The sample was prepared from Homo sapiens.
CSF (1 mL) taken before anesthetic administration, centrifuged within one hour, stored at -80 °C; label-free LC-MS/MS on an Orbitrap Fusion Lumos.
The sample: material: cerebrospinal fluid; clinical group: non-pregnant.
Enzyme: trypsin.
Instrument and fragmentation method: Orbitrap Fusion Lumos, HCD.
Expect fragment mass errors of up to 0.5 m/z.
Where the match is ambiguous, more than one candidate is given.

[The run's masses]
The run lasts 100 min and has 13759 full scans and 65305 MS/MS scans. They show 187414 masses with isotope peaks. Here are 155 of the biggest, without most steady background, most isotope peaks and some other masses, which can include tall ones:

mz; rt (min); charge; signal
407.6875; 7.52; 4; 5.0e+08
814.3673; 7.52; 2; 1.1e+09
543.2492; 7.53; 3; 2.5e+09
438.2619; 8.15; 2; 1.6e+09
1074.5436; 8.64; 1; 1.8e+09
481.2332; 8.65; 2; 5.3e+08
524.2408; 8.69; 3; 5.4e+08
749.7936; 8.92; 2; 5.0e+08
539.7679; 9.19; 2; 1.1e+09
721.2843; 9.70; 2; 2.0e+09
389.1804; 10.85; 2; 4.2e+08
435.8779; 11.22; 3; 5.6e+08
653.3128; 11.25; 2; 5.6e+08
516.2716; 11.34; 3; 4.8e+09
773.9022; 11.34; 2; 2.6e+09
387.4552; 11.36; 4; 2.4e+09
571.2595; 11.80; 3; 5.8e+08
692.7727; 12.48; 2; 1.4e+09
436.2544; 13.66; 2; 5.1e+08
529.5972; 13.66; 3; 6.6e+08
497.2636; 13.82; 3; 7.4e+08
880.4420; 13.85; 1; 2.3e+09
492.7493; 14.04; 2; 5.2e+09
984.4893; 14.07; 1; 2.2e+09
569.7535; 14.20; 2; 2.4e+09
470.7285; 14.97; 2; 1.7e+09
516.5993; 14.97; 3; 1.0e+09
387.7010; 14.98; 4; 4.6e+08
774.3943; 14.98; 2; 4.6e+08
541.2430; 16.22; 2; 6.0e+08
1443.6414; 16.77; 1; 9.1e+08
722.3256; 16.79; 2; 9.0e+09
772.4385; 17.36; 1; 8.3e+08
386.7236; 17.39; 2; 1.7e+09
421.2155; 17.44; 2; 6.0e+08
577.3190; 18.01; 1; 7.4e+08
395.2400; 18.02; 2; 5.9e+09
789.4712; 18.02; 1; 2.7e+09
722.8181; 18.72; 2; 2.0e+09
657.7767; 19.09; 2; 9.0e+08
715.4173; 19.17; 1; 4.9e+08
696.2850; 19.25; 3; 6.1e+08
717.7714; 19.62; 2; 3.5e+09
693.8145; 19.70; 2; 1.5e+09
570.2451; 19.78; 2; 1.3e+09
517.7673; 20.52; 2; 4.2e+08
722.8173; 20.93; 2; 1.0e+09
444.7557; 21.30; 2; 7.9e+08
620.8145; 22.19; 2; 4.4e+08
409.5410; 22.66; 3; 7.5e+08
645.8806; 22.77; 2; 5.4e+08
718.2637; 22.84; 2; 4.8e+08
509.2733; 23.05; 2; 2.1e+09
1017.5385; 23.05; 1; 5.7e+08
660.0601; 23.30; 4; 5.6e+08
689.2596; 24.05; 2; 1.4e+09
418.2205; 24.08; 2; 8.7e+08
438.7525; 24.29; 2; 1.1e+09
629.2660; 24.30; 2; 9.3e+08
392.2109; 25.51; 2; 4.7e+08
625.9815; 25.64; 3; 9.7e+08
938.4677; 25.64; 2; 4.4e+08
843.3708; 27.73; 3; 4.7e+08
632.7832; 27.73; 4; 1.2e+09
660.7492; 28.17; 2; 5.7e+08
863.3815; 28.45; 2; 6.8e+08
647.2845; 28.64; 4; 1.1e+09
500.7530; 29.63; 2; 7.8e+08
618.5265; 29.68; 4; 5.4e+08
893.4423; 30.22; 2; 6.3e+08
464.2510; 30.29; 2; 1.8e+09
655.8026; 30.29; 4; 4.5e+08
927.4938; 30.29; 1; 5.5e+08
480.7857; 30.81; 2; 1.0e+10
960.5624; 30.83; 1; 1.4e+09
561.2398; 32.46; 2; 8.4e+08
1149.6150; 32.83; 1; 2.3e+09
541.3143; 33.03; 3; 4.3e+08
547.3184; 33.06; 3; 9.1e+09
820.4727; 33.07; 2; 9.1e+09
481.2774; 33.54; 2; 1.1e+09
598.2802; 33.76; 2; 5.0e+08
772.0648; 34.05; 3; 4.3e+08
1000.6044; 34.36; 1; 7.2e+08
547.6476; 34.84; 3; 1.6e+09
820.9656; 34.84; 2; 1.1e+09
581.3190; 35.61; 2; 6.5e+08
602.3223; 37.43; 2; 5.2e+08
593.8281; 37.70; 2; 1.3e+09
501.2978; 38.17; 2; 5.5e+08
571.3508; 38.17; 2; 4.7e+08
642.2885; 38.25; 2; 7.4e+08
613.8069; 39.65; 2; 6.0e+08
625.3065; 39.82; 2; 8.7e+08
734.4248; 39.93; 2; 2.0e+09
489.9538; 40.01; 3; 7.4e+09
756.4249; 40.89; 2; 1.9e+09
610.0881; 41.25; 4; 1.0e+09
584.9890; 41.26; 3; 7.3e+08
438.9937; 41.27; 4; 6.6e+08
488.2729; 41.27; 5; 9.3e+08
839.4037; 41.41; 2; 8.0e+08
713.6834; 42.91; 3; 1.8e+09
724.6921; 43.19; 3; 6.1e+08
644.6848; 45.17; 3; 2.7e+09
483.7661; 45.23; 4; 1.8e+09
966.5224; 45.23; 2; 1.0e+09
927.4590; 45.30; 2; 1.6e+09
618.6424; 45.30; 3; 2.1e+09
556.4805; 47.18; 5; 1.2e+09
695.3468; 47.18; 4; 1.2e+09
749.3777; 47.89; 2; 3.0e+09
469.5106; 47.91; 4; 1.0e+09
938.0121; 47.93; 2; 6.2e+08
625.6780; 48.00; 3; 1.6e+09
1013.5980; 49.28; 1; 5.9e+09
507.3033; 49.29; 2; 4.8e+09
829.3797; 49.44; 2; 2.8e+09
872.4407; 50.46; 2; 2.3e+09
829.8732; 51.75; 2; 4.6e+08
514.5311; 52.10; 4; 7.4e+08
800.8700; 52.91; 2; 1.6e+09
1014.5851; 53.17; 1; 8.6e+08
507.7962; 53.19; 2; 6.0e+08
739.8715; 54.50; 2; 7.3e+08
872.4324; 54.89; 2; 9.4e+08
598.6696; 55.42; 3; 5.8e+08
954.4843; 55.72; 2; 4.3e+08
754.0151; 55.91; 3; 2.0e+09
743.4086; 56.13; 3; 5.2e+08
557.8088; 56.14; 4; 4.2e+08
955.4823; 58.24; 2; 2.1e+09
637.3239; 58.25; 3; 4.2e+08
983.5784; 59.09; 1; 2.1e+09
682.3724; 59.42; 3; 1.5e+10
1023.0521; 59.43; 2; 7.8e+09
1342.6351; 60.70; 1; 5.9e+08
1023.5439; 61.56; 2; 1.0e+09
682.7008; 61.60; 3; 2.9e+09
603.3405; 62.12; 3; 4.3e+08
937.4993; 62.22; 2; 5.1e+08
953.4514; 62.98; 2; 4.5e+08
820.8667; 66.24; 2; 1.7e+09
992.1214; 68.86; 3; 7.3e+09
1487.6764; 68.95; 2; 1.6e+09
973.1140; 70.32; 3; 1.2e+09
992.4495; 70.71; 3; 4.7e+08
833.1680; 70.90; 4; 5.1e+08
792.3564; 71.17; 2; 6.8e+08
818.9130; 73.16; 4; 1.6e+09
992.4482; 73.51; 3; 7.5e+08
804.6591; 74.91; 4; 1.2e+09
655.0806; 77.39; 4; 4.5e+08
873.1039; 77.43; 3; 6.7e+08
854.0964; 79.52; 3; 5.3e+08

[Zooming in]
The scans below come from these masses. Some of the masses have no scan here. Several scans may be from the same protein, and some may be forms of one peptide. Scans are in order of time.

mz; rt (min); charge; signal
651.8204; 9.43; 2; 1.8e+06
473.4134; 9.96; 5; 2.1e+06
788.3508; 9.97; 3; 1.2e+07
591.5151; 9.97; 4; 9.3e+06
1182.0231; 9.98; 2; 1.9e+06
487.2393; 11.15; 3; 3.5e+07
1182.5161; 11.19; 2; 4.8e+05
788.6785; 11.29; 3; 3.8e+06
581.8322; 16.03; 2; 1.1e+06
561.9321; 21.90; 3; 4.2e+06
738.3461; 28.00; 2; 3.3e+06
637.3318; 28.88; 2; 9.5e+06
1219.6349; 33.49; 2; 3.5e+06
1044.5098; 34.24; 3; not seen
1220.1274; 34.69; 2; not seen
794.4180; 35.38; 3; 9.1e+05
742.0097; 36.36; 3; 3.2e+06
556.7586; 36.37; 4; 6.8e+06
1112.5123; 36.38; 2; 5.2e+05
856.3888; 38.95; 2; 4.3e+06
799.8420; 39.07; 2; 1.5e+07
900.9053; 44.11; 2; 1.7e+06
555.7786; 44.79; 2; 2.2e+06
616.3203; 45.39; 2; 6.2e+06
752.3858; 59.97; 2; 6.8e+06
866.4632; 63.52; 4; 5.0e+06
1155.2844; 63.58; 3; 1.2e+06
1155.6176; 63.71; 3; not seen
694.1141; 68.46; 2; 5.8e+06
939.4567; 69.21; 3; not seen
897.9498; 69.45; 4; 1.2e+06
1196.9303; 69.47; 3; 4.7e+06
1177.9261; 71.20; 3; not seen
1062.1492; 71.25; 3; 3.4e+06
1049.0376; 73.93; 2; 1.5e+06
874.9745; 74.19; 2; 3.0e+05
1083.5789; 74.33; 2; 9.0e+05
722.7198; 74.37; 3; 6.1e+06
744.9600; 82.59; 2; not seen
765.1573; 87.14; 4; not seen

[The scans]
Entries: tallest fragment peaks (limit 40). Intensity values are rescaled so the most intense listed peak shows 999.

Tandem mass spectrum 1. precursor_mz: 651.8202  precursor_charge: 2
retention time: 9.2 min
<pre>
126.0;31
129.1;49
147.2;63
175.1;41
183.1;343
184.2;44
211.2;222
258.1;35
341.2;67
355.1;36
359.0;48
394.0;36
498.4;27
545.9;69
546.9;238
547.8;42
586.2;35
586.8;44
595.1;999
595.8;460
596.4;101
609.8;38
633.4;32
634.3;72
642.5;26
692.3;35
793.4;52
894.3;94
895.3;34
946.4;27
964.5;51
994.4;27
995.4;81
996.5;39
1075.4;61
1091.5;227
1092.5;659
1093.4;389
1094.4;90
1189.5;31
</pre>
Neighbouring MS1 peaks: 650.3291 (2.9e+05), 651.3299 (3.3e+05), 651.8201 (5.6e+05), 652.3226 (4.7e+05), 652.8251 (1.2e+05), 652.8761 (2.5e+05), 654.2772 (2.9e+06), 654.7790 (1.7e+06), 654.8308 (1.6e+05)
Explained peaks:
ion	m/z
y1 +K	147.2
y5	692.3
y6 +T	793.4
y7 +T	894.3
y8 +T	995.4
y8++	498.4
y9 +P	1092.5
y9++	546.9
y10 +P	1189.5
y10++	595.1
b2 +LP	211.2
y1-H2O	129.1
y2-H2O	258.1
y9-NH3	1075.4
a2	183.1
y7 13C	895.3
y8 13C	996.5
y9 13C	1093.4
Rank 1: LPPTTTC[Carbamidomethyl]QQQ[Deamidated]K (45%); or LPPTTTC[Carbamidomethyl]QQ[Deamidated]QK (25%); or LPPTTTC[Carbamidomethyl]Q[Deamidated]QQK (25%)
Source protein: Complement factor B (CFB, P00751)

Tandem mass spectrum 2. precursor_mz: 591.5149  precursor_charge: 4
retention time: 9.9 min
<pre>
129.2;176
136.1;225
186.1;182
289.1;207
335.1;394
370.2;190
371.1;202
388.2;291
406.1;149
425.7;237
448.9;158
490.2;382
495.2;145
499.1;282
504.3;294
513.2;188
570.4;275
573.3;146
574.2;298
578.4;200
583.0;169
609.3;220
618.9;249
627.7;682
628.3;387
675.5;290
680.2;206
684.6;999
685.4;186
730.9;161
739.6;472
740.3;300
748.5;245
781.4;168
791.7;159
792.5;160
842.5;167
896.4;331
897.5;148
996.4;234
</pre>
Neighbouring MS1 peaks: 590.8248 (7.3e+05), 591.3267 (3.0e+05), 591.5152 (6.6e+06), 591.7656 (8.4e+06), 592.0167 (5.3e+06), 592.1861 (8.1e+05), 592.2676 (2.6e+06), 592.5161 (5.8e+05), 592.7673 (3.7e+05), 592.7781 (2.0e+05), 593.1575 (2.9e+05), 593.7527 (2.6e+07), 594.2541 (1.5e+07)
Explained peaks:
ion	m/z
y5	609.3
y8 +SAE	896.4
y8++	448.9
y10++ +DQ	570.4
y11++ +D	627.7
y12++ +L	684.6
y13++ +Q	748.5
y15++ +TS	842.5
b2 +GK	186.1
b4 +DS	388.2
b6 +YE	680.2
b7 +T	781.4
b9 +SQ	996.4
y11-H2O++	618.9
b4-H2O	370.2
y3 or b4-NH3	371.1
y13-H2O++ or b20+++	739.6
imm. Y	136.1
y8 13C	897.5
Rank 1: GKDSYETSQLDDQSAETHSHK (99%)
Source protein: Osteopontin (SPP1, P10451)

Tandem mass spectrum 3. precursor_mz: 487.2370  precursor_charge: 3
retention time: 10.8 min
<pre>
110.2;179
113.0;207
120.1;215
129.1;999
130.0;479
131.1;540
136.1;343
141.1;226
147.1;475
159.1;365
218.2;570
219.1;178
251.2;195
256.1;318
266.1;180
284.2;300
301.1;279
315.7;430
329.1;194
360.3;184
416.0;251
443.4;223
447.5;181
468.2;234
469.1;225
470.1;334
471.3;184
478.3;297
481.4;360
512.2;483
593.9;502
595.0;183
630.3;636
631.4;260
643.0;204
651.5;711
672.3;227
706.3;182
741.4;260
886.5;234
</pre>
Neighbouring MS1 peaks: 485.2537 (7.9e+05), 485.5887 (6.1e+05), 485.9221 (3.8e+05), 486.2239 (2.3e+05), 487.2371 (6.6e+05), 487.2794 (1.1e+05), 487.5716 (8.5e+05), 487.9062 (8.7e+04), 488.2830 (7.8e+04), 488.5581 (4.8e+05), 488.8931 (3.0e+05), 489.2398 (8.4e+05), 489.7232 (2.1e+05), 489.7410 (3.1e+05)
Explained peaks:
ion	m/z
y1 +K	147.1
y2 +A	218.2
y5 +PWQ[Deamidated]	630.3
y5++	315.7
y7 +KQ	886.5
y8++ +H	512.2
y9++ +Y	593.9
y10++ +D	651.5
y11+++ +T	468.2
b7++	416.0
y1-H2O	129.1
y3-H2O	329.1
y6-NH3	741.4
b2-H2O	141.1
b3-H2O	256.1
a2	131.1
prec-H2O+++	481.4
imm. Y	136.1
y5 13C	631.4
Rank 1: GTDYHKQPWQ[Deamidated]AK (95%)
Source protein: Complement factor B (CFB, P00751)

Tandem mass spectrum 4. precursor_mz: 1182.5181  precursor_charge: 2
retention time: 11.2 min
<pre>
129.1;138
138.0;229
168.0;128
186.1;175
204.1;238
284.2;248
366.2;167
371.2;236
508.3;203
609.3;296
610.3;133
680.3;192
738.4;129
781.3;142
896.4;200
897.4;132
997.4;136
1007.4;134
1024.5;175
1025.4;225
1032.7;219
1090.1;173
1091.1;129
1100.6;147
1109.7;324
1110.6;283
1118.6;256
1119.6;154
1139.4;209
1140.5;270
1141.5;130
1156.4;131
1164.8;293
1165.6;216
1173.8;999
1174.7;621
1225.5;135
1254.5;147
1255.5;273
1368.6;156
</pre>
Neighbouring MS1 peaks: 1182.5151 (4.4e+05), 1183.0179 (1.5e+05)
Against scan 2, this peptide measures about 0.99 Da heavier. Shared peaks include scan 2's b2, b6, b7, y5 and y8.
Explained peaks:
ion	m/z
y4	508.3
y5 +T	609.3
y6 +E	738.4
y8 +SA	896.4
y9 +Q	1024.5
y10 +D	1139.4
y11 +D	1254.5
y18++	1032.7
y19++ +D	1090.1
b2 +GK	186.1
b6	680.3
b7 +T	781.3
b9 +SQ[Deamidated]	997.4
b11 +LD	1225.5
b20++	1109.7
y1-H2O	129.1
y9-NH3	1007.4
b2-H2O	168.0
y2 or b3-NH3	284.2
y3 or b4-NH3	371.2
prec-H2O++	1173.8
y5 13C	610.3
y8 13C	897.4
Rank 1: GKDSYETSQ[Deamidated]LDDQSAETHSHK (85%); or GKDSYETSQLDDQ[Deamidated]SAETHSHK (10%)
Source protein: Osteopontin (SPP1, P10451)

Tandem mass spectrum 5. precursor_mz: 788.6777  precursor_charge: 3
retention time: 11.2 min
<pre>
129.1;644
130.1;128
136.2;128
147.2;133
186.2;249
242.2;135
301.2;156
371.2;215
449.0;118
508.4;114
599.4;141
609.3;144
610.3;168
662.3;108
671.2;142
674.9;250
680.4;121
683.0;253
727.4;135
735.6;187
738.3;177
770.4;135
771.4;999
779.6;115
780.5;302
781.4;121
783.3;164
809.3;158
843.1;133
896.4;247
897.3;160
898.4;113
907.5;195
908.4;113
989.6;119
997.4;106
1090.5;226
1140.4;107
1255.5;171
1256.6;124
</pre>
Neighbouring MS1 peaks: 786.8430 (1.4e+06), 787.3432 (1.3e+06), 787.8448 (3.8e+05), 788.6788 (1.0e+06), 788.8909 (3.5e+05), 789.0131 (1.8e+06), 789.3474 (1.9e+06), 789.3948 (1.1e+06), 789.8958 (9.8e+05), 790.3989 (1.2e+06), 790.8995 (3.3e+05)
The same neutral mass as scan 4, at another charge and at about the same time. A modification may sit on another residue here, which would move the fragments between the two sites. The peaks in common include scan 4's b2, b6, y4, y5, y6 and y8.
Explained peaks:
ion	m/z
y1 +K	147.2
y3 +SH	371.2
y4 +H	508.4
y5 +T	609.3
y6 +E	738.3
y7 +A	809.3
y8 +S	896.4
y8++	449.0
y10 +DQ[Deamidated]	1140.4
y11 +D	1255.5
y15++	843.1
y16++ +E	907.5
y19+++ +DSY	727.4
b2 +GK	186.2
b3 +D	301.2
b6 +SYE	680.4
b18++	997.4
y1-H2O	129.1
b6-H2O	662.3
imm. Y	136.2
y8 13C	897.3
y11 13C	1256.6
Rank 1: GKDSYETSQLDDQ[Deamidated]SAETHSHK (85%); or GKDSYETSQ[Deamidated]LDDQSAETHSHK (10%)
Source protein: Osteopontin (SPP1, P10451)

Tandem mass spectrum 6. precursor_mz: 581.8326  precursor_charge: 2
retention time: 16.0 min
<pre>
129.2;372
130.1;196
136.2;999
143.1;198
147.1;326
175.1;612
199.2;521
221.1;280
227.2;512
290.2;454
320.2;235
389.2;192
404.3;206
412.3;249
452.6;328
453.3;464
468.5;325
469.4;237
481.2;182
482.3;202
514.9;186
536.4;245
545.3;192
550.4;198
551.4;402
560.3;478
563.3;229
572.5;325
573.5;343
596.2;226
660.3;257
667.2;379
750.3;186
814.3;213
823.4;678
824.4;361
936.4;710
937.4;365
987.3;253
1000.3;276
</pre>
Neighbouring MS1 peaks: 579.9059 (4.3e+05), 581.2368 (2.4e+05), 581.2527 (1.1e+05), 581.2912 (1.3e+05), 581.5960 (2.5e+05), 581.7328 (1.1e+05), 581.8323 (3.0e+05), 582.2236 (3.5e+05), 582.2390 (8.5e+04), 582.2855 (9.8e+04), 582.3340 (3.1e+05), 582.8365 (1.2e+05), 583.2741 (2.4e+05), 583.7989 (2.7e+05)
Explained peaks:
ion	m/z
y1 +R	175.1
y2 +D	290.2
y3 +V	389.2
y5 +YD	667.2
y6 +R	823.4
y6++	412.3
y7 +I	936.4
b2 +LI	227.2
a2	199.2
prec-H2O++	572.5
imm. Y	136.2
y6 13C	824.4
y7 13C	937.4
Rank 1: LIIRYDVDR (98%)
Source protein: Inter-alpha-trypsin inhibitor heavy chain H4 (ITIH4, Q14624)

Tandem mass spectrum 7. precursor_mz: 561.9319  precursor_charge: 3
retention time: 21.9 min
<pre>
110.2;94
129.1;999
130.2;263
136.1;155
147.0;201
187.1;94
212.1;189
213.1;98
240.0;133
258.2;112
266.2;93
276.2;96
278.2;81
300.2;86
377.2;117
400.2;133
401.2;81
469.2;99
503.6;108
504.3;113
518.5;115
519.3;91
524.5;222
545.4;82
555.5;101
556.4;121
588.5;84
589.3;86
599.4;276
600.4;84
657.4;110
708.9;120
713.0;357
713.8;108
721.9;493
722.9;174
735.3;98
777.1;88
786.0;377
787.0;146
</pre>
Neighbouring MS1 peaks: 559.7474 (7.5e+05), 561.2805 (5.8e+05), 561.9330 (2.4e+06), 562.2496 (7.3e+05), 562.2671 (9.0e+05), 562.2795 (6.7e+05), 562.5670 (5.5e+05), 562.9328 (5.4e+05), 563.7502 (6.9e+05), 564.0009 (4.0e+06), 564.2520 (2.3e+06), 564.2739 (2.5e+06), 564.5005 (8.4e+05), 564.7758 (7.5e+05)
Explained peaks:
ion	m/z
y1 +K	147.0
b11++	713.0
y1-H2O	129.1
imm. Y	136.1
Rank 1: EEMQKQ[Deamidated]YEEDILK (25%); or EEMQ[Deamidated]KQYEEDILK (25%); or EEMQKQYEEDILK as its M+1 isotope (10%)
Source protein: Coiled-coil domain-containing protein 66 (CCDC66, A2RUB6), if the peptide is right

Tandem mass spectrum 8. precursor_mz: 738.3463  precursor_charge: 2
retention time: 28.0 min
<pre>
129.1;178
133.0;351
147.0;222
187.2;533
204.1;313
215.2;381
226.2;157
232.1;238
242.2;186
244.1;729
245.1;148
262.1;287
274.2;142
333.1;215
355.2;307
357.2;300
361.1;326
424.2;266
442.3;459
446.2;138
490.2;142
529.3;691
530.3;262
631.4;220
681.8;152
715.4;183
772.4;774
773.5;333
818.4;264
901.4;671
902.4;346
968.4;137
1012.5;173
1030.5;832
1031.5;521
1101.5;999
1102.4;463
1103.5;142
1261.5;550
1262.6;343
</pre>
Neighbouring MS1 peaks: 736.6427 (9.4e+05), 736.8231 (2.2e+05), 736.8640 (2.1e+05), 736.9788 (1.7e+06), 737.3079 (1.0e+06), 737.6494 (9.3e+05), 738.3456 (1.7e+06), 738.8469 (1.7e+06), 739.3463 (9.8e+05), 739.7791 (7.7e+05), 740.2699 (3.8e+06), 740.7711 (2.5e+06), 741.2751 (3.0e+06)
Explained peaks:
ion	m/z
y1 +K	147.0
y2 +P	244.1
y4 +PT	442.3
y5 +S	529.3
y6 +W	715.4
y7 +G	772.4
y8 +E	901.4
y9 +E	1030.5
y10 +A	1101.5
y11 +C[Carbamidomethyl]	1261.5
y11++	631.4
y12++ +T	681.8
b2 +IT	215.2
b4 +C[Carbamidomethyl]A	446.2
y1-H2O	129.1
y2-H2O	226.2
y4-H2O	424.2
y9-H2O	1012.5
b3-H2O	357.2
a2	187.2
y5 13C	530.3
y7 13C	773.5
y8 13C	902.4
y9 13C	1031.5
y10 13C	1102.4
y11 13C	1262.6
Rank 1: ITC[Carbamidomethyl]AEEGWSPTPK (99%)
Source protein: Complement factor H-related protein 2 (CFHR2, P36980)

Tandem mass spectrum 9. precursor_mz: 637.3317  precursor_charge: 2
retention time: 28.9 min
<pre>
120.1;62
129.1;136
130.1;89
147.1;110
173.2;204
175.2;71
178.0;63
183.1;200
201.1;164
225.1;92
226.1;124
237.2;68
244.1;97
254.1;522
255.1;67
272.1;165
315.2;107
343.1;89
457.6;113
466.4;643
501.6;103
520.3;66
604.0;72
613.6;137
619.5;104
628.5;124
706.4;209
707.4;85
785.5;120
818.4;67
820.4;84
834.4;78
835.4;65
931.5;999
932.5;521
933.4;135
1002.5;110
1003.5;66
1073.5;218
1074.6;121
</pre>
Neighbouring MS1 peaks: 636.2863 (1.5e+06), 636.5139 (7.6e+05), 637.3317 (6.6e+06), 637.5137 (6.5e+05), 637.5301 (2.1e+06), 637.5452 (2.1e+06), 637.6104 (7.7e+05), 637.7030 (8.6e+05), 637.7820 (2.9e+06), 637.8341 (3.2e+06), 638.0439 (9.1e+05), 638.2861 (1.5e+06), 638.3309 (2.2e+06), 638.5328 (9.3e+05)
Explained peaks:
ion	m/z
y1 +R	175.2
y7	834.4
y8 +P	931.5
y8++	466.4
y9 +A	1002.5
y10 +A	1073.5
b2 +VT	201.1
b3 +A	272.1
b4 +A	343.1
b2-H2O	183.1
b3-H2O	254.1
a2	173.2
a3	244.1
a4	315.2
prec-H2O++	628.5
y8 13C	932.5
y9 13C	1003.5
y10 13C	1074.6
Rank 1: VTAAPQ[Deamidated]SVC[Carbamidomethyl]ALR (30%)
Source protein: Alpha-2-macroglobulin (A2M, P01023), if the peptide is right

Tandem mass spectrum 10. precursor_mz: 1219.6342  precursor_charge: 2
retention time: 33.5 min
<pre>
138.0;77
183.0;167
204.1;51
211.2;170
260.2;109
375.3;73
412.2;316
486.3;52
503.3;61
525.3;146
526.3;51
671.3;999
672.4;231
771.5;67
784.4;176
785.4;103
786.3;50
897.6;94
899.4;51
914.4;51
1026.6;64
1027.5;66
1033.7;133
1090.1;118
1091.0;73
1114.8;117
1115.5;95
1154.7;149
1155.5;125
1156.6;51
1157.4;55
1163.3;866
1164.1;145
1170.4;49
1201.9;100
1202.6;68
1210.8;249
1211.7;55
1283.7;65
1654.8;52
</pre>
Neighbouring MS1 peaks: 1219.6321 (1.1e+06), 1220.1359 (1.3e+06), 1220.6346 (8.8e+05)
Explained peaks:
ion	m/z
y2 +IK	260.2
y3 +D	375.3
y4 +Q	503.3
y6 +PA	671.3
y7 +L	784.4
y8 +L	897.6
y9 +E	1026.6
y15++	914.4
y19++	1114.8
y20++ +P	1163.3
b2 +LP	211.2
b8	899.4
b9 +Q	1027.5
b14	1654.8
b19++	1090.1
y4-NH3	486.3
a2	183.0
prec-H2O++	1210.8
y6 13C	672.4
y7 13C	785.4
Rank 1: LPPTTTC[Carbamidomethyl]QQQKEELLPAQDIK (99%)
Source protein: Complement factor B (CFB, P00751)

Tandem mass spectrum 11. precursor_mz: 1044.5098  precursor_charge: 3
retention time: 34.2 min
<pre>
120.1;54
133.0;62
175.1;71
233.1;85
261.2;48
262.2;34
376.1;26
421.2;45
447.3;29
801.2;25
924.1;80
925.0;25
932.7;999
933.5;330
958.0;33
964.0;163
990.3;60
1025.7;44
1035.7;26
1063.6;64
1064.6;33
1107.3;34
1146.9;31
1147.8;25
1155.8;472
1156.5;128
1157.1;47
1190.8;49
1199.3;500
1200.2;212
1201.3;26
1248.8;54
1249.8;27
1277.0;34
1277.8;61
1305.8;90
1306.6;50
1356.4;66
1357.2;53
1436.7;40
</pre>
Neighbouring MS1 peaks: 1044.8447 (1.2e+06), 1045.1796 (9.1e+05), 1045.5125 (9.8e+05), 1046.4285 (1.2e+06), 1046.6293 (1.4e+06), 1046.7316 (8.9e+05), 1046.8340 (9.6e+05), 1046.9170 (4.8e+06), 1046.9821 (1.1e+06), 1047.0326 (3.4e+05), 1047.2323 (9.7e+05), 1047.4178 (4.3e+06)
Explained peaks:
ion	m/z
y1 +R	175.1
y10	1063.6
y17++	932.7
y18++ +D	990.3
y19++ +A	1025.7
y21++ +PY	1155.8
y22++ +S	1199.3
y23++ +V	1248.8
y24++ +G	1277.0
y25++ +G	1305.8
y26++ +T	1356.4
y27+++ +C[Carbamidomethyl]	958.0
b2 +FL	261.2
b3 +C[Carbamidomethyl]	421.2
a2	233.1
y10 13C	1064.6
Rank 1: FLC[Carbamidomethyl]TGGVSPYADPNTC[Carbamidomethyl]RGDSGGPLIVHKR (90%)
Source protein: Complement factor B (CFB, P00751)

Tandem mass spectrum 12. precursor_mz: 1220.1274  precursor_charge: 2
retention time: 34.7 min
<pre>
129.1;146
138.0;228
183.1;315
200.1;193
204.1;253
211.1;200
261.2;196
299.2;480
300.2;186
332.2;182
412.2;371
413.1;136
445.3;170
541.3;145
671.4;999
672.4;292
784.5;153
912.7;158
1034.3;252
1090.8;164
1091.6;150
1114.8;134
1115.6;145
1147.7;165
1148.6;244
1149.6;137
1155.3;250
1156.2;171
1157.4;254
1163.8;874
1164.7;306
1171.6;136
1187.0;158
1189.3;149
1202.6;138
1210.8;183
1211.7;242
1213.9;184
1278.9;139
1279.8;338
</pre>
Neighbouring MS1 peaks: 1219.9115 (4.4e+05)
Explained peaks:
ion	m/z
y6	671.4
y7 +L	784.5
y10 +EEL	1155.3
y19++	1114.8
y20++ +P	1163.8
b2 +LP	211.1
a2	183.1
prec-H2O++	1210.8
y6 13C	672.4
y10 13C	1156.2
Rank 1: LPPTTTC[Carbamidomethyl]QQQ[Deamidated]KEELLPAQDIK (30%); or LPPTTTC[Carbamidomethyl]Q[Deamidated]QQKEELLPAQDIK (30%); or LPPTTTC[Carbamidomethyl]QQ[Deamidated]QKEELLPAQDIK (25%)
Source protein: Complement factor B (CFB, P00751)

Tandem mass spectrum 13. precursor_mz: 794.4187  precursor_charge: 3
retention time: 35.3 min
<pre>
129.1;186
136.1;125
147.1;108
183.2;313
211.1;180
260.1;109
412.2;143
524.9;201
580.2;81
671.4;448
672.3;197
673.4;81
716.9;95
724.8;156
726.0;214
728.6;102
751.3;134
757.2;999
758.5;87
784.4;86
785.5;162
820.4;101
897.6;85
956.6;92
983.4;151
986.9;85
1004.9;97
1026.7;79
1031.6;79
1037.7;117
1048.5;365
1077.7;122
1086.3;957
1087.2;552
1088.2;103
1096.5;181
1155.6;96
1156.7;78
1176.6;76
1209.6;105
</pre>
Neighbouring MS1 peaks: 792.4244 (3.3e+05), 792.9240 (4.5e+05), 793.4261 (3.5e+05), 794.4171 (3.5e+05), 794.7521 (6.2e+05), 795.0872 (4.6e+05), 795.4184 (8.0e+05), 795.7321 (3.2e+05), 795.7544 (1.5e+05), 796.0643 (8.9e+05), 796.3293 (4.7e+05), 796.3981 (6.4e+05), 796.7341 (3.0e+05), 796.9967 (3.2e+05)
Compared with scan 10, this peptide measures about 57.02 Da lighter. The peaks in common include that scan's b2, y2, y6, y7, y8 and y9. Moved by the same mass, divided by the ion's charge: that scan's y19++ to 1086.3.
Explained peaks:
ion	m/z
y1 +K	147.1
y2 +I	260.1
y6	671.4
y7 +L	784.4
y8 +L	897.6
y9 +E	1026.7
y10 +E	1155.6
y17++	986.9
y18++ +T	1037.7
y19++ +P	1086.3
y20+++ +P	757.2
b2 +LP	211.1
y1-H2O	129.1
a2	183.2
y6 13C	672.3
y10 13C	1156.7
Rank 1: LPPTTTCQQQKEELLPAQDIK (99%)
Source protein: Complement factor B (CFB, P00751)

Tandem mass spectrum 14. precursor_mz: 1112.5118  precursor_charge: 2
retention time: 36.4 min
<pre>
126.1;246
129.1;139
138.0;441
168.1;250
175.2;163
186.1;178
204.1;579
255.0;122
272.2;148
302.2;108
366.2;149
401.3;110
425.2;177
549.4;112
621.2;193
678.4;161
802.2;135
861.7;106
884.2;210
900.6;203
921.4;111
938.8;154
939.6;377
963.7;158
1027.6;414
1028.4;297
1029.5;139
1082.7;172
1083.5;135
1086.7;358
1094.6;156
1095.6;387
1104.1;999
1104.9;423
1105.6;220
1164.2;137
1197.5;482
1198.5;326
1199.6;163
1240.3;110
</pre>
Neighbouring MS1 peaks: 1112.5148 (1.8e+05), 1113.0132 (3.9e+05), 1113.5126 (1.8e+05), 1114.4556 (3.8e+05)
Explained peaks:
ion	m/z
y1 +R	175.2
y2 +P	272.2
y4 +YW	621.2
y7 +NGE	921.4
y9 +FE	1197.5
y14++	900.6
b4	425.2
b6 +PR	678.4
b9 +PHD	1027.6
b2-NH3	168.1
b9 13C	1028.4
y9 13C	1198.5
Rank 1: AIHCPRPHDFENGEYWPR (90%)
Source protein: Complement factor B (CFB, P00751)

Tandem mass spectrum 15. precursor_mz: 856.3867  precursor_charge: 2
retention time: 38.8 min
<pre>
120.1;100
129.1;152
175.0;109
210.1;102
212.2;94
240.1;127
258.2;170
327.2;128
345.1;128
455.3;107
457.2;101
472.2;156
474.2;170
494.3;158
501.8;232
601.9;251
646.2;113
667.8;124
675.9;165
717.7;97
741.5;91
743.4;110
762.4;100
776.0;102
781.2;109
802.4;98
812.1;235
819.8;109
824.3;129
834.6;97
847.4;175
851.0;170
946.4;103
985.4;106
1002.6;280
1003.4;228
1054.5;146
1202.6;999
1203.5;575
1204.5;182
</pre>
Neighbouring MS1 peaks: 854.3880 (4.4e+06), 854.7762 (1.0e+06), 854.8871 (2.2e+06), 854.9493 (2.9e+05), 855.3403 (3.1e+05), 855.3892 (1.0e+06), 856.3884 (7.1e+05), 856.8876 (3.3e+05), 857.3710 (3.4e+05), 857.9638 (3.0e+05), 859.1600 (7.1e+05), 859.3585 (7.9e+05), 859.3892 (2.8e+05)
Explained peaks:
ion	m/z
y1 +R	175.0
y7	834.6
y9 +PA	1002.6
y9++	501.8
y11 +PC	1202.6
y11++	601.9
y14++ +SSF	762.4
y9-NH3	985.4
b3-H2O	258.2
b4-H2O	345.1
b11-H2O	1054.5
prec-H2O++	847.4
imm. F	120.1
y9 13C	1003.4
y11 13C	1203.5
Rank 1: STSSFPCPAGHFNGFR (90%)
Source protein: Galectin-3-binding protein (LGALS3BP, Q08380)

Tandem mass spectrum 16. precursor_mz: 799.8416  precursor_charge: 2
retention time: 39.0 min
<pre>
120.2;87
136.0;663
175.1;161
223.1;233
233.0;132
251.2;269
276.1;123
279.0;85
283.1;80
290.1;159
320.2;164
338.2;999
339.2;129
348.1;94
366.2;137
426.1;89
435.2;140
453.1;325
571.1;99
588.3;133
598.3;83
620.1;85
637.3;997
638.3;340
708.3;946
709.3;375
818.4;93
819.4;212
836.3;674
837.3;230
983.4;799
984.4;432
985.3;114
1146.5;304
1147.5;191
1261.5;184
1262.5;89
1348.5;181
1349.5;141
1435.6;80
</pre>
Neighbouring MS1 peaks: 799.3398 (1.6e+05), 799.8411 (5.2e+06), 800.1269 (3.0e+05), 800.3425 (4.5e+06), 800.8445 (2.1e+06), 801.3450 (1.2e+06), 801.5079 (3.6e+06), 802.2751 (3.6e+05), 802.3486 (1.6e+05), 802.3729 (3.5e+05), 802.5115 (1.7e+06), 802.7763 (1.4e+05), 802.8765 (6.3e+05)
Explained peaks:
ion	m/z
y1 +R	175.1
y2 +Y	338.2
y5 +PSD	637.3
y6 +A	708.3
y7 +Q	836.3
y8 +F	983.4
y9 +Y	1146.5
y11 +SD	1348.5
y12 +S	1435.6
b2 +YS	251.2
y7-H2O	818.4
y7-NH3	819.4
b2-H2O	233.0
b5-H2O	598.3
a2	223.1
a5	588.3
y2-H2O or b3-H2O	320.2
y3-H2O or b4-H2O	435.2
y3 or b4	453.1
y10 or b11	1261.5
imm. F	120.2
y5 13C	638.3
y6 13C	709.3
y7 13C	837.3
y8 13C	984.4
y9 13C	1147.5
y11 13C	1349.5
Rank 1: YSSDYFQAPSDYR (99%)
Source protein: Galectin-3-binding protein (LGALS3BP, Q08380)

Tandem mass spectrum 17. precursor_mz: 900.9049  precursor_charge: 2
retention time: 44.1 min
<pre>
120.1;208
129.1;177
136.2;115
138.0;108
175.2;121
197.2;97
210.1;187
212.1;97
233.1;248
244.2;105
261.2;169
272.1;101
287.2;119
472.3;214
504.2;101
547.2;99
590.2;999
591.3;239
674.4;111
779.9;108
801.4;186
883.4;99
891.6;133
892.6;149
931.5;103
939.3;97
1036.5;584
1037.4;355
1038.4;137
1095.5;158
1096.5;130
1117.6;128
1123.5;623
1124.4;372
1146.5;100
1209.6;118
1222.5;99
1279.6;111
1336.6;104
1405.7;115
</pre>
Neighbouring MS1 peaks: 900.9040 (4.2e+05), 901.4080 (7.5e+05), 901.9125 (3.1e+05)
Explained peaks:
ion	m/z
y1 +R	175.2
y5	590.2
y8 +YAD	939.3
y9 +P	1036.5
y10 +S	1123.5
y11 +V	1222.5
y12 +G	1279.6
y13 +G	1336.6
b2 +FL	261.2
b2-NH3	244.2
b5-H2O	504.2
b14-NH3	1405.7
a2	233.1
imm. Y	136.2
y5 13C	591.3
y9 13C	1037.4
y10 13C	1124.4
Rank 1: FLCTGGVSPYADPNTCR (99%)
Source protein: Complement factor B (CFB, P00751)

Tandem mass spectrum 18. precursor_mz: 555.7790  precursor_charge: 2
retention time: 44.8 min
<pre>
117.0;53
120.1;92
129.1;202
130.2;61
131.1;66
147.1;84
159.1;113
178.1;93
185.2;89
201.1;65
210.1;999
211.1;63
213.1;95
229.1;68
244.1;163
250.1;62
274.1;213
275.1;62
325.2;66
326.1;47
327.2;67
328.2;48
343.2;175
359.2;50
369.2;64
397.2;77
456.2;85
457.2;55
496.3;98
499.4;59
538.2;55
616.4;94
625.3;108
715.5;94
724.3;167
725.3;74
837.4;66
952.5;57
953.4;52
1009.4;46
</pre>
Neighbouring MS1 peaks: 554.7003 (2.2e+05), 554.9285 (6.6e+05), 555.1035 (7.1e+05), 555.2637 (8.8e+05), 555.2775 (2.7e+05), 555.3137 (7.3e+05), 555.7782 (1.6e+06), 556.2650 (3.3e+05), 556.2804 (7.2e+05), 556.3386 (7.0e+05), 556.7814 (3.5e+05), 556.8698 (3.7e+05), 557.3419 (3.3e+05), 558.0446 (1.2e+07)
Explained peaks:
ion	m/z
y1 +K	147.1
y2 +C	250.1
y4 +FV	496.3
y5 +E	625.3
y6 +V	724.3
y7 +I	837.4
y8 +D	952.5
y9 +G	1009.4
b2 +TG	159.1
b3 +D	274.1
y1-H2O	129.1
b4-H2O	369.2
a2	131.1
a4	359.2
imm. F	120.1
y6 13C	725.3
Rank 1: TGDIVEFVCK (99%)
Source protein: Complement factor H-related protein 2 (CFHR2, P36980)

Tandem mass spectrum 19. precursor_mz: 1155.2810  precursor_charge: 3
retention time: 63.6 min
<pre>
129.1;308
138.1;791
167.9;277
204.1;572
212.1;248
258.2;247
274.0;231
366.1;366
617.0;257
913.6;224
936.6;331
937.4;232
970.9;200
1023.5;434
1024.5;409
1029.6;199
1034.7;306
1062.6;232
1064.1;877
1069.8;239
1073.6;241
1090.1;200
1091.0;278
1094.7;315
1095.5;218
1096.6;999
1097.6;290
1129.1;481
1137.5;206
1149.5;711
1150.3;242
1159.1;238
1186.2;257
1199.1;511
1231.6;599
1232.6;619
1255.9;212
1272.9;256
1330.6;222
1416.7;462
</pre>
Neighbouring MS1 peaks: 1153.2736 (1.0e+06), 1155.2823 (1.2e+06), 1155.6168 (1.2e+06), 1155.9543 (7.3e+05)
Explained peaks:
ion	m/z
y8	936.6
y9 +S	1023.5
y10 +A	1094.7
y11 +H	1231.6
y12 +V	1330.6
y16++	913.6
y17++ +N	970.9
y18++ +K	1034.7
y20++ +TF	1159.1
y22++ +EV	1272.9
b2 +EK	258.2
b16+++	617.0
y8 13C	937.4
y10 13C	1095.5
Rank 1: EKAGFSWIEVTFKNPLVWVHASPEHVVVTR as its M+1 isotope (55%); or EKAGFSWIEVTFKN[Deamidated]PLVWVHASPEHVVVTR (25%)
Source protein: Inter-alpha-trypsin inhibitor heavy chain H4 (ITIH4, Q14624), if the peptide is right

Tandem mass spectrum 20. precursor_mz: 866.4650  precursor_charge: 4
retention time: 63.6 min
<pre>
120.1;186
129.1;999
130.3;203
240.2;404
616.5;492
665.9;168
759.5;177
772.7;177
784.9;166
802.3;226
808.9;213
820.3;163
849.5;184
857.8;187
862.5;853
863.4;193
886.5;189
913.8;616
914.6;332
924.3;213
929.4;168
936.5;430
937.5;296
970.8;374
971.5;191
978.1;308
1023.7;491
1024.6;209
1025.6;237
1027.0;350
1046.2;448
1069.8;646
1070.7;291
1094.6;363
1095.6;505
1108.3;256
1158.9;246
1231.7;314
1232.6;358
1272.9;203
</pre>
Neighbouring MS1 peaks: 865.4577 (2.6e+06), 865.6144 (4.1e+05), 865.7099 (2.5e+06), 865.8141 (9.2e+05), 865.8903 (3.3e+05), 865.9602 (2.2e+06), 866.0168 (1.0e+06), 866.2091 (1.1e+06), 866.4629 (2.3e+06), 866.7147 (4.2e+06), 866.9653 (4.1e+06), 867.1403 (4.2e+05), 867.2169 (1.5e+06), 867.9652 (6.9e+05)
Explained peaks:
ion	m/z
y8	936.5
y9 +S	1023.7
y10 +A	1094.6
y11 +H	1231.7
y11++	616.5
y12++ +V	665.9
y16++	913.8
y17++ +N	970.8
y19++ +FK	1108.3
y20++ +T	1158.9
y22++ +EV	1272.9
y23+++ +I	886.5
y26+++ +FSW	1027.0
b16++	924.3
y18-H2O++	1025.6
imm. F	120.1
y8 13C	937.5
y9 13C	1024.6
Rank 1: EKAGFSWIEVTFKNPLVWVHASPEHVVVTR (90%)
Source protein: Inter-alpha-trypsin inhibitor heavy chain H4 (ITIH4, Q14624)

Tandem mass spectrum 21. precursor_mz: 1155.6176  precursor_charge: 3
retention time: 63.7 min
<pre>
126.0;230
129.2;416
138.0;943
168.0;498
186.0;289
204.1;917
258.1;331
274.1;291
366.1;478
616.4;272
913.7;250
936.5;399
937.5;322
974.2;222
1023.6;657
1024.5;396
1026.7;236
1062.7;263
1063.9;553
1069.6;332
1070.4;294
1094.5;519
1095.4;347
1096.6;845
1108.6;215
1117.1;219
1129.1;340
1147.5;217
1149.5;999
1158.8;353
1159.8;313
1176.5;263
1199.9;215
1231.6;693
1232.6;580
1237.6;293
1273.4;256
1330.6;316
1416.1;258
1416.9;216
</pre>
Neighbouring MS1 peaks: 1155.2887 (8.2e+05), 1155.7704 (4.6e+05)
Explained peaks:
ion	m/z
y8	936.5
y9 +S	1023.6
y10 +A	1094.5
y11 +H	1231.6
y11++	616.4
y12 +V	1330.6
y16++	913.7
y20++	1158.8
y26+++	1026.7
y28+++ +AG	1069.6
b2 +EK	258.1
b10	1147.5
b17++	974.2
b19++ +WV	1117.1
b20-H2O++ or b20-NH3++	1176.5
y9 13C	1024.5
y10 13C	1095.4
y11 13C	1232.6
Rank 1: EKAGFSWIEVTFKNPLVWVHASPEHVVVTR as its M+2 isotope (70%); or EKAGFSWIEVTFKN[Deamidated]PLVWVHASPEHVVVTR as its M+1 isotope (20%)
Source protein: Inter-alpha-trypsin inhibitor heavy chain H4 (ITIH4, Q14624)

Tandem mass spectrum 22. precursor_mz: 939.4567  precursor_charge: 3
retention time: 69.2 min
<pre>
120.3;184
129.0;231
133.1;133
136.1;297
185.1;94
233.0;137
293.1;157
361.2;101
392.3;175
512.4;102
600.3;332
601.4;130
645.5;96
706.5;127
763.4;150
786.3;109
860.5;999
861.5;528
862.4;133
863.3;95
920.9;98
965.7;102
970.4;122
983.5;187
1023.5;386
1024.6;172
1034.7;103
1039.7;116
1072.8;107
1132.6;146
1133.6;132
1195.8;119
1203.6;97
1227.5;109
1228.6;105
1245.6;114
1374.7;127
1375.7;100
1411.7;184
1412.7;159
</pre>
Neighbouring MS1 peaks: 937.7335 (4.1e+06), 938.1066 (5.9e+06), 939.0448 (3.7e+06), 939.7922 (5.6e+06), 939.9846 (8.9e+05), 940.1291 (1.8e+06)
Explained peaks:
ion	m/z
y5	600.3
y6 +Y	763.4
y7 +P	860.5
y8 +Y	1023.5
y8++	512.4
y10 +GF	1227.5
y12 +PS	1411.7
y12++	706.5
b9	983.5
b11 +YV	1245.6
y13++ or b14-H2O++	786.3
b17-H2O++ or b17-NH3++	970.4
imm. Y	136.1
y5 13C	601.4
y7 13C	861.5
y8 13C	1024.6
y12 13C	1412.7
Rank 1: LLQEGQ[Deamidated]ALEYVC[Carbamidomethyl]PSGFYPYPVQTR (50%); or LLQ[Deamidated]EGQALEYVC[Carbamidomethyl]PSGFYPYPVQTR (35%)
Source protein: Complement factor B (CFB, P00751)

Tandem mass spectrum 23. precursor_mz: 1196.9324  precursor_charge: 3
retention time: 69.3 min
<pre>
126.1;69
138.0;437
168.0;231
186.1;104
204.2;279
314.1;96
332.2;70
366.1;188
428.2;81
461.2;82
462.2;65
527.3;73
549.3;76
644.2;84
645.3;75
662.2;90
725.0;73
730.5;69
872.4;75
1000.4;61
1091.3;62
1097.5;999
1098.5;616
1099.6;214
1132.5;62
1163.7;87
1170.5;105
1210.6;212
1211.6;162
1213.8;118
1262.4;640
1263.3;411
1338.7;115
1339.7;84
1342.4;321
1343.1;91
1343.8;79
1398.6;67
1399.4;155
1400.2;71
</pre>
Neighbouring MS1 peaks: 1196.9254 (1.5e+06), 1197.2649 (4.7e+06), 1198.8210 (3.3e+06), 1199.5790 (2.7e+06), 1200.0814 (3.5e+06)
Explained peaks:
ion	m/z
y9	1000.4
y10 +P	1097.5
y10++	549.3
y11 +L	1210.6
y12 +K	1338.7
y22++	1170.5
y23++ +S	1213.8
y24++ +P	1262.4
y25++ +C[Carbamidomethyl]	1342.4
y26++ +L	1398.6
b3 +ETT	332.2
b10	1163.7
y21-H2O++	1132.5
b3-H2O	314.1
b4-H2O	461.2
b6-H2O	662.2
y10 13C	1098.5
y11 13C	1211.6
y12 13C	1339.7
Rank 1: ETTFNSLLC[Carbamidomethyl]PSGGEVSEELSLKLPPNVVEESAR (90%)
Source protein: Alpha-2-macroglobulin (A2M, P01023)

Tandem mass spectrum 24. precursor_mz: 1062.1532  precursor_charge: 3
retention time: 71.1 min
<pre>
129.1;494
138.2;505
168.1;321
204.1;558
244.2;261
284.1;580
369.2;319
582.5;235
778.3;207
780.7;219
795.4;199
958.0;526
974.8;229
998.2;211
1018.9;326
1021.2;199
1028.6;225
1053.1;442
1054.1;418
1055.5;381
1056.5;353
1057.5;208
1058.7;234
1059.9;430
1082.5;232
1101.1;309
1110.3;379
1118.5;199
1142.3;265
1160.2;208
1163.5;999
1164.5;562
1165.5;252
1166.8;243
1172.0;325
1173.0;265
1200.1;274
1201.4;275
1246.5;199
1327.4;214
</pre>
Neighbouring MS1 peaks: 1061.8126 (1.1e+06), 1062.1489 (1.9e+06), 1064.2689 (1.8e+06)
Explained peaks: none
Rank 1: no reliable match

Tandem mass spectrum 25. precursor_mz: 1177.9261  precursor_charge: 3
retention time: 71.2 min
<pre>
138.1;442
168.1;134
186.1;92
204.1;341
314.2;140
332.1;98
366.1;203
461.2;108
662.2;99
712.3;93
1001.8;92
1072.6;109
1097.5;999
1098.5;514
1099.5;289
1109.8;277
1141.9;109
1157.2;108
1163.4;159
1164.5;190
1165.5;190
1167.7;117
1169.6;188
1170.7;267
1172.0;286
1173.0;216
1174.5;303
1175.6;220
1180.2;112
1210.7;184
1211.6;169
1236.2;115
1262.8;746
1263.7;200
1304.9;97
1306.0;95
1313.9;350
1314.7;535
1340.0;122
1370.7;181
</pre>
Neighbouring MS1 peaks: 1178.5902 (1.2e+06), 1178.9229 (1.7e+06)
Against scan 23, this peptide measures about 57.02 Da lighter. Recurring here: that scan's b3, y10 and y11. Moved by the same mass, divided by the ion's charge: scan 23's y22++ to 1141.9 (y21++ here), y25++ to 1313.9.
Explained peaks:
ion	m/z
y10	1097.5
y11 +L	1210.7
y21++	1141.9
y25++	1313.9
y26++ +L	1370.7
b3 +ETT	332.1
y25-H2O++	1304.9
b3-H2O	314.2
b4-H2O	461.2
b6-H2O	662.2
prec-H2O+++	1172.0
y10 13C	1098.5
y11 13C	1211.6
Rank 1: ETTFNSLLCPSGGEVSEELSLKLPPNVVEESAR (90%)
Source protein: Alpha-2-macroglobulin (A2M, P01023)

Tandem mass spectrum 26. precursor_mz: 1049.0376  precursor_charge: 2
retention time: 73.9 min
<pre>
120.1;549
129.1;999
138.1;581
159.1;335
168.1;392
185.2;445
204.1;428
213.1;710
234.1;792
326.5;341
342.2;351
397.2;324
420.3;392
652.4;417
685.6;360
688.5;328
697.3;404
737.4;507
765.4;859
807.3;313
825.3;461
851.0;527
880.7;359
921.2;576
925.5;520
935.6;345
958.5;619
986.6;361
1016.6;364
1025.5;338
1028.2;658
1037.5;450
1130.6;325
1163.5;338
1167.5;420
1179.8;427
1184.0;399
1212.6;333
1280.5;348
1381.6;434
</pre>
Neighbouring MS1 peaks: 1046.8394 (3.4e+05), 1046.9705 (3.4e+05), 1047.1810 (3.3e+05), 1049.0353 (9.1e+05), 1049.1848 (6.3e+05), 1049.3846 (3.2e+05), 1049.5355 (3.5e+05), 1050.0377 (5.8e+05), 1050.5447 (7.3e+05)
Explained peaks:
ion	m/z
y2 +SK	234.1
y3 +W	420.3
y5 +NY	697.3
y6 +Q	825.3
y8 +LV	1037.5
y10 +NE	1280.5
y11 +T	1381.6
b2 +VL	213.1
y1-H2O	129.1
a2	185.2
imm. F	120.1
imm. W	159.1
Rank 1: VLLDAGFTNELVQNYWSK (98%)
Source protein: Voltage-dependent calcium channel subunit alpha-2/delta-1 (CACNA2D1, P54289)

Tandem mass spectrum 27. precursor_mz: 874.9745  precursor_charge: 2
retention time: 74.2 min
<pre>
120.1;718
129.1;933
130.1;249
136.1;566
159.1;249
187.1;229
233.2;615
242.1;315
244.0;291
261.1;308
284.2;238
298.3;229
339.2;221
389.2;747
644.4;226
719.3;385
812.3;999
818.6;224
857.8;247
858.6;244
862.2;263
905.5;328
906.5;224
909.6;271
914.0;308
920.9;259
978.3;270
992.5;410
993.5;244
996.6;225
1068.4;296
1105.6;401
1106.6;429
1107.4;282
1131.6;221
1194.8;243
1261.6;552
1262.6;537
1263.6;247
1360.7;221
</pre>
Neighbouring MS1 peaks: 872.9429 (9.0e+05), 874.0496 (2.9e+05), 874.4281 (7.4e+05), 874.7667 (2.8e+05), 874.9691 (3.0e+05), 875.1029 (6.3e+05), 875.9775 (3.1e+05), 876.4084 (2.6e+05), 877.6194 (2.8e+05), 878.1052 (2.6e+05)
Explained peaks:
ion	m/z
y7	719.3
y8 +W	905.5
y9 +S	992.5
y10 +I	1105.6
y12 +GV	1261.6
y13 +V	1360.7
b2 +FI	261.1
b3 +Q	389.2
b6 +VGV	644.4
y1-H2O	129.1
a2	233.2
imm. W	159.1
y8 13C	906.5
y9 13C	993.5
y12 13C	1262.6
Rank 1: FIQVGVISWGVVDVCK (90%)
Source protein: Complement factor B (CFB, P00751)

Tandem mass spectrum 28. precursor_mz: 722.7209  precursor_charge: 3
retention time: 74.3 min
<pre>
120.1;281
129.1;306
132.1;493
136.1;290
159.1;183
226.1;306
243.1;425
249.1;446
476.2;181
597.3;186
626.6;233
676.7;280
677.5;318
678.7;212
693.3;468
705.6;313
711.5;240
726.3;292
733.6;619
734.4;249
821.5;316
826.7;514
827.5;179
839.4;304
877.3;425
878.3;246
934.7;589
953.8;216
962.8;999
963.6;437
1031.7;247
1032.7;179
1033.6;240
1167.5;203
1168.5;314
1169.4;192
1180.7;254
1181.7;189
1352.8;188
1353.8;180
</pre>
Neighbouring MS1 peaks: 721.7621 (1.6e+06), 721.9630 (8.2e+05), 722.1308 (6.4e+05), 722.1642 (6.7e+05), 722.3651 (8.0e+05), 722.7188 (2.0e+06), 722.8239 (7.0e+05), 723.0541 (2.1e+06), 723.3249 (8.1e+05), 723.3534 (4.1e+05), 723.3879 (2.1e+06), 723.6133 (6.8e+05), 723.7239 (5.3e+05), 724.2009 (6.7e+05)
Explained peaks:
ion	m/z
y6	693.3
y7 +K	821.5
y8 +L	934.7
y9 +V	1033.6
y10 +F	1180.7
y11++ +A	626.6
y12 +T	1352.8
y12++	676.7
y13++ +L	733.6
y14++ +W	826.7
y15++ +T	877.3
y17++ +GN	962.8
b2 +NQ	243.1
y17-H2O++	953.8
b2-NH3	226.1
imm. F	120.1
imm. W	159.1
y10 13C	1181.7
y12 13C	1353.8
Rank 1: NQGNTWLTAFVLKTFAQAR (99%)
Source protein: Alpha-2-macroglobulin (A2M, P01023) (or a close relative)

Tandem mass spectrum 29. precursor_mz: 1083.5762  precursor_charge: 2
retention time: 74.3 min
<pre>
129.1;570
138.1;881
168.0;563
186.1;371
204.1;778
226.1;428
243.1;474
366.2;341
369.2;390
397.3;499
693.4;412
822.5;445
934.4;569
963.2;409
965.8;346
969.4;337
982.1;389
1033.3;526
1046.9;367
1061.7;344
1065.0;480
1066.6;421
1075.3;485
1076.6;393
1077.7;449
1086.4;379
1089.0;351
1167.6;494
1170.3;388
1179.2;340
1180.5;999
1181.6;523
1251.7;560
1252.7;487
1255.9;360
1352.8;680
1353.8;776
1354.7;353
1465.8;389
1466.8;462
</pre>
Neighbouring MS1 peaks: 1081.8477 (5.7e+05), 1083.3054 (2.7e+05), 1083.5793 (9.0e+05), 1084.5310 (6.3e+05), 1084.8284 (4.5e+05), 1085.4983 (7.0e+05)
Same neutral mass as scan 28, in a different charge state and at about the same time. The peaks in common include scan 28's b2, y6, y10 and y12.
Explained peaks:
ion	m/z
y6	693.4
y10	1180.5
y11 +A	1251.7
y12 +T	1352.8
y13 +L	1465.8
b2 +NQ	243.1
b2-NH3	226.1
y16++ or y8	934.4
y10 13C	1181.6
y11 13C	1252.7
Rank 1: NQGNTWLTAFVLKTFAQAR (90%)
Source protein: Alpha-2-macroglobulin (A2M, P01023) (or a close relative)

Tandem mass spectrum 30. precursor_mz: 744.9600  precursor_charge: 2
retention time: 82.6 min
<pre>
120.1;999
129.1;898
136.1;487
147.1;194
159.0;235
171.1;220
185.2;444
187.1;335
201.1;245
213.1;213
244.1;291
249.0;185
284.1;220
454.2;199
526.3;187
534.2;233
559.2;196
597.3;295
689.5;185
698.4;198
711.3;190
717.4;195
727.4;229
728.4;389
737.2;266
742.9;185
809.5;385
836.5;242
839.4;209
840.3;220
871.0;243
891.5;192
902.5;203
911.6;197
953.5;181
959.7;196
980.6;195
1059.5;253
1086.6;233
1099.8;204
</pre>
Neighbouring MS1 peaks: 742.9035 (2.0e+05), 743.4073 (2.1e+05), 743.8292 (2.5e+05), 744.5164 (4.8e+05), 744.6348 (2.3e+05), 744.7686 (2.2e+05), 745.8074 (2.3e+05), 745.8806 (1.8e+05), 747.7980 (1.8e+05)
Explained peaks:
ion	m/z
y1 +K	147.1
y4 +LPP	454.2
y8	891.5
b7	839.4
y1-H2O	129.1
a6	698.4
y2 or b2	244.1
Rank 1: ENQLLKLPVLPPK (45%)
Source protein: Mimecan (OGN, P20774), if the peptide is right

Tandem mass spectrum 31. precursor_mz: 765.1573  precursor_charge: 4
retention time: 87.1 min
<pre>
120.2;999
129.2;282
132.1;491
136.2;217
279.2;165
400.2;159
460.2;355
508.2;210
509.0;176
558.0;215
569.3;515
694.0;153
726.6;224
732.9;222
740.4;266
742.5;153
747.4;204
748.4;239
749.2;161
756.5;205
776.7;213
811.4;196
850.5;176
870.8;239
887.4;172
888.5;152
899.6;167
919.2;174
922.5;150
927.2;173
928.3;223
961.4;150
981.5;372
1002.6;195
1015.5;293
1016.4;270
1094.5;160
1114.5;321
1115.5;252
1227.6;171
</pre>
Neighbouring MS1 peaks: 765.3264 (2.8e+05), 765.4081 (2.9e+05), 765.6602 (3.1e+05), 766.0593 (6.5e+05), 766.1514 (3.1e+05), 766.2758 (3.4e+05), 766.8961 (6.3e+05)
Explained peaks:
ion	m/z
y1 +L	132.1
y2 +F	279.2
y20+++	811.4
y24+++	981.5
b3 +DFH	400.2
b6 +INL	740.4
b7 +F	887.4
b8 +Q	1015.5
b8++	508.2
b9 +V	1114.5
b9++	558.0
b10 +L	1227.6
b21+++	870.8
imm. F	120.2
b9 13C	1115.5
Rank 1: DFHINLFQVLPWLKEKLQDEDLGFL (90%)
Source protein: Complement factor B (CFB, P00751)

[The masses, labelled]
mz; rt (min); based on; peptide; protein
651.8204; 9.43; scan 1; LPPTTTC[Carbamidomethyl]QQQ[Deamidated]K (site uncertain); CFB
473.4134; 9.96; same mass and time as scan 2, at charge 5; GKDSYETSQLDDQSAETHSHK; SPP1
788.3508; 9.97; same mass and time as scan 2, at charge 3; GKDSYETSQLDDQSAETHSHK; SPP1
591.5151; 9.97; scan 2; GKDSYETSQLDDQSAETHSHK; SPP1
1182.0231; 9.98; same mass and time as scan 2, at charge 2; GKDSYETSQLDDQSAETHSHK; SPP1
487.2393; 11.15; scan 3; GTDYHKQPWQ[Deamidated]AK; CFB
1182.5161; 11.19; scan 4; GKDSYETSQ[Deamidated]LDDQSAETHSHK (site uncertain); SPP1
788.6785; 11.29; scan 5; GKDSYETSQLDDQ[Deamidated]SAETHSHK (site uncertain); SPP1
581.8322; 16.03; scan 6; LIIRYDVDR; ITIH4
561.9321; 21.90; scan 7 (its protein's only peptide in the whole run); EEMQKQ[Deamidated]YEEDILK (only a guess); CCDC66, if the peptide is right (rests on one peptide)
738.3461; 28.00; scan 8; ITC[Carbamidomethyl]AEEGWSPTPK; CFHR2
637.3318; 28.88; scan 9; VTAAPQ[Deamidated]SVC[Carbamidomethyl]ALR (only a guess); A2M, if the peptide is right
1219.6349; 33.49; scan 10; LPPTTTC[Carbamidomethyl]QQQKEELLPAQDIK; CFB
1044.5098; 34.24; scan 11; FLC[Carbamidomethyl]TGGVSPYADPNTC[Carbamidomethyl]RGDSGGPLIVHKR; CFB
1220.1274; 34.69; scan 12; LPPTTTC[Carbamidomethyl]QQQ[Deamidated]KEELLPAQDIK (site uncertain); CFB
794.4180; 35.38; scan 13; LPPTTTCQQQKEELLPAQDIK; CFB
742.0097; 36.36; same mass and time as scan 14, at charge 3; AIHCPRPHDFENGEYWPR; CFB
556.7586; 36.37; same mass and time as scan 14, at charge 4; AIHCPRPHDFENGEYWPR; CFB
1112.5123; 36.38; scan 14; AIHCPRPHDFENGEYWPR; CFB
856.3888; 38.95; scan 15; STSSFPCPAGHFNGFR; LGALS3BP
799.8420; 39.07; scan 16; YSSDYFQAPSDYR; LGALS3BP
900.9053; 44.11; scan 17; FLCTGGVSPYADPNTCR; CFB
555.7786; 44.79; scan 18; TGDIVEFVCK; CFHR2
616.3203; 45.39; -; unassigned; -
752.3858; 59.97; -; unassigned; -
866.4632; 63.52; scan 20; EKAGFSWIEVTFKNPLVWVHASPEHVVVTR; ITIH4
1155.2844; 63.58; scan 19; EKAGFSWIEVTFKNPLVWVHASPEHVVVTR as its M+1 isotope (uncertain); ITIH4, if the peptide is right
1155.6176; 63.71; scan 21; EKAGFSWIEVTFKNPLVWVHASPEHVVVTR as its M+2 isotope (uncertain); ITIH4
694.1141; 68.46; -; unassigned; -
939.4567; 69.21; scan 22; LLQEGQ[Deamidated]ALEYVC[Carbamidomethyl]PSGFYPYPVQTR (site uncertain); CFB
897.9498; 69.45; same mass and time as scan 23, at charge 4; ETTFNSLLC[Carbamidomethyl]PSGGEVSEELSLKLPPNVVEESAR; A2M
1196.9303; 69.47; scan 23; ETTFNSLLC[Carbamidomethyl]PSGGEVSEELSLKLPPNVVEESAR; A2M
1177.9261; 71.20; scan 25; ETTFNSLLCPSGGEVSEELSLKLPPNVVEESAR; A2M
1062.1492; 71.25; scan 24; unassigned; -
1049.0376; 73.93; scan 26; VLLDAGFTNELVQNYWSK; CACNA2D1
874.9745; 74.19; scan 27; FIQVGVISWGVVDVCK; CFB
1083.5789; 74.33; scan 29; NQGNTWLTAFVLKTFAQAR; A2M (or a close relative)
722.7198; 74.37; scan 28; NQGNTWLTAFVLKTFAQAR; A2M (or a close relative)
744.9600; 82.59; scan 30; ENQLLKLPVLPPK (only a guess); OGN, if the peptide is right
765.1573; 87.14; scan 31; DFHINLFQVLPWLKEKLQDEDLGFL; CFB

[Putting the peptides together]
- Scans 1, 3, 10, 11, 12, 13, 14, 17, 22, 27 and 31: 9 peptides of Complement factor B (CFB, P00751). These scans cover residues 51-74, 100-117, 487-498, 609-629, 680-708, 711-726 and 740-764 of its 764 residues.
- Scans 6, 20 and 21: 2 peptides of Inter-alpha-trypsin inhibitor heavy chain H4 (ITIH4, Q14624). These scans cover residues 237-245 and 776-805 of its 930 residues. Scan 19 may belong here too.
- Scans 8 and 18: 2 peptides of Complement factor H-related protein 2 (CFHR2, P36980). These scans cover residues 70-82 and 233-242 of its 270 residues.
- Scans 15 and 16: 2 peptides of Galectin-3-binding protein (LGALS3BP, Q08380). These scans cover residues 442-454 and 555-570 of its 585 residues.
- Scans 23, 25, 28 and 29: 2 peptides of Alpha-2-macroglobulin (A2M, P01023). These scans cover residues 913-945 and 1035-1053 of its 1474 residues. 1 of the peptides could also come from a close relative. Scan 9 may belong here too.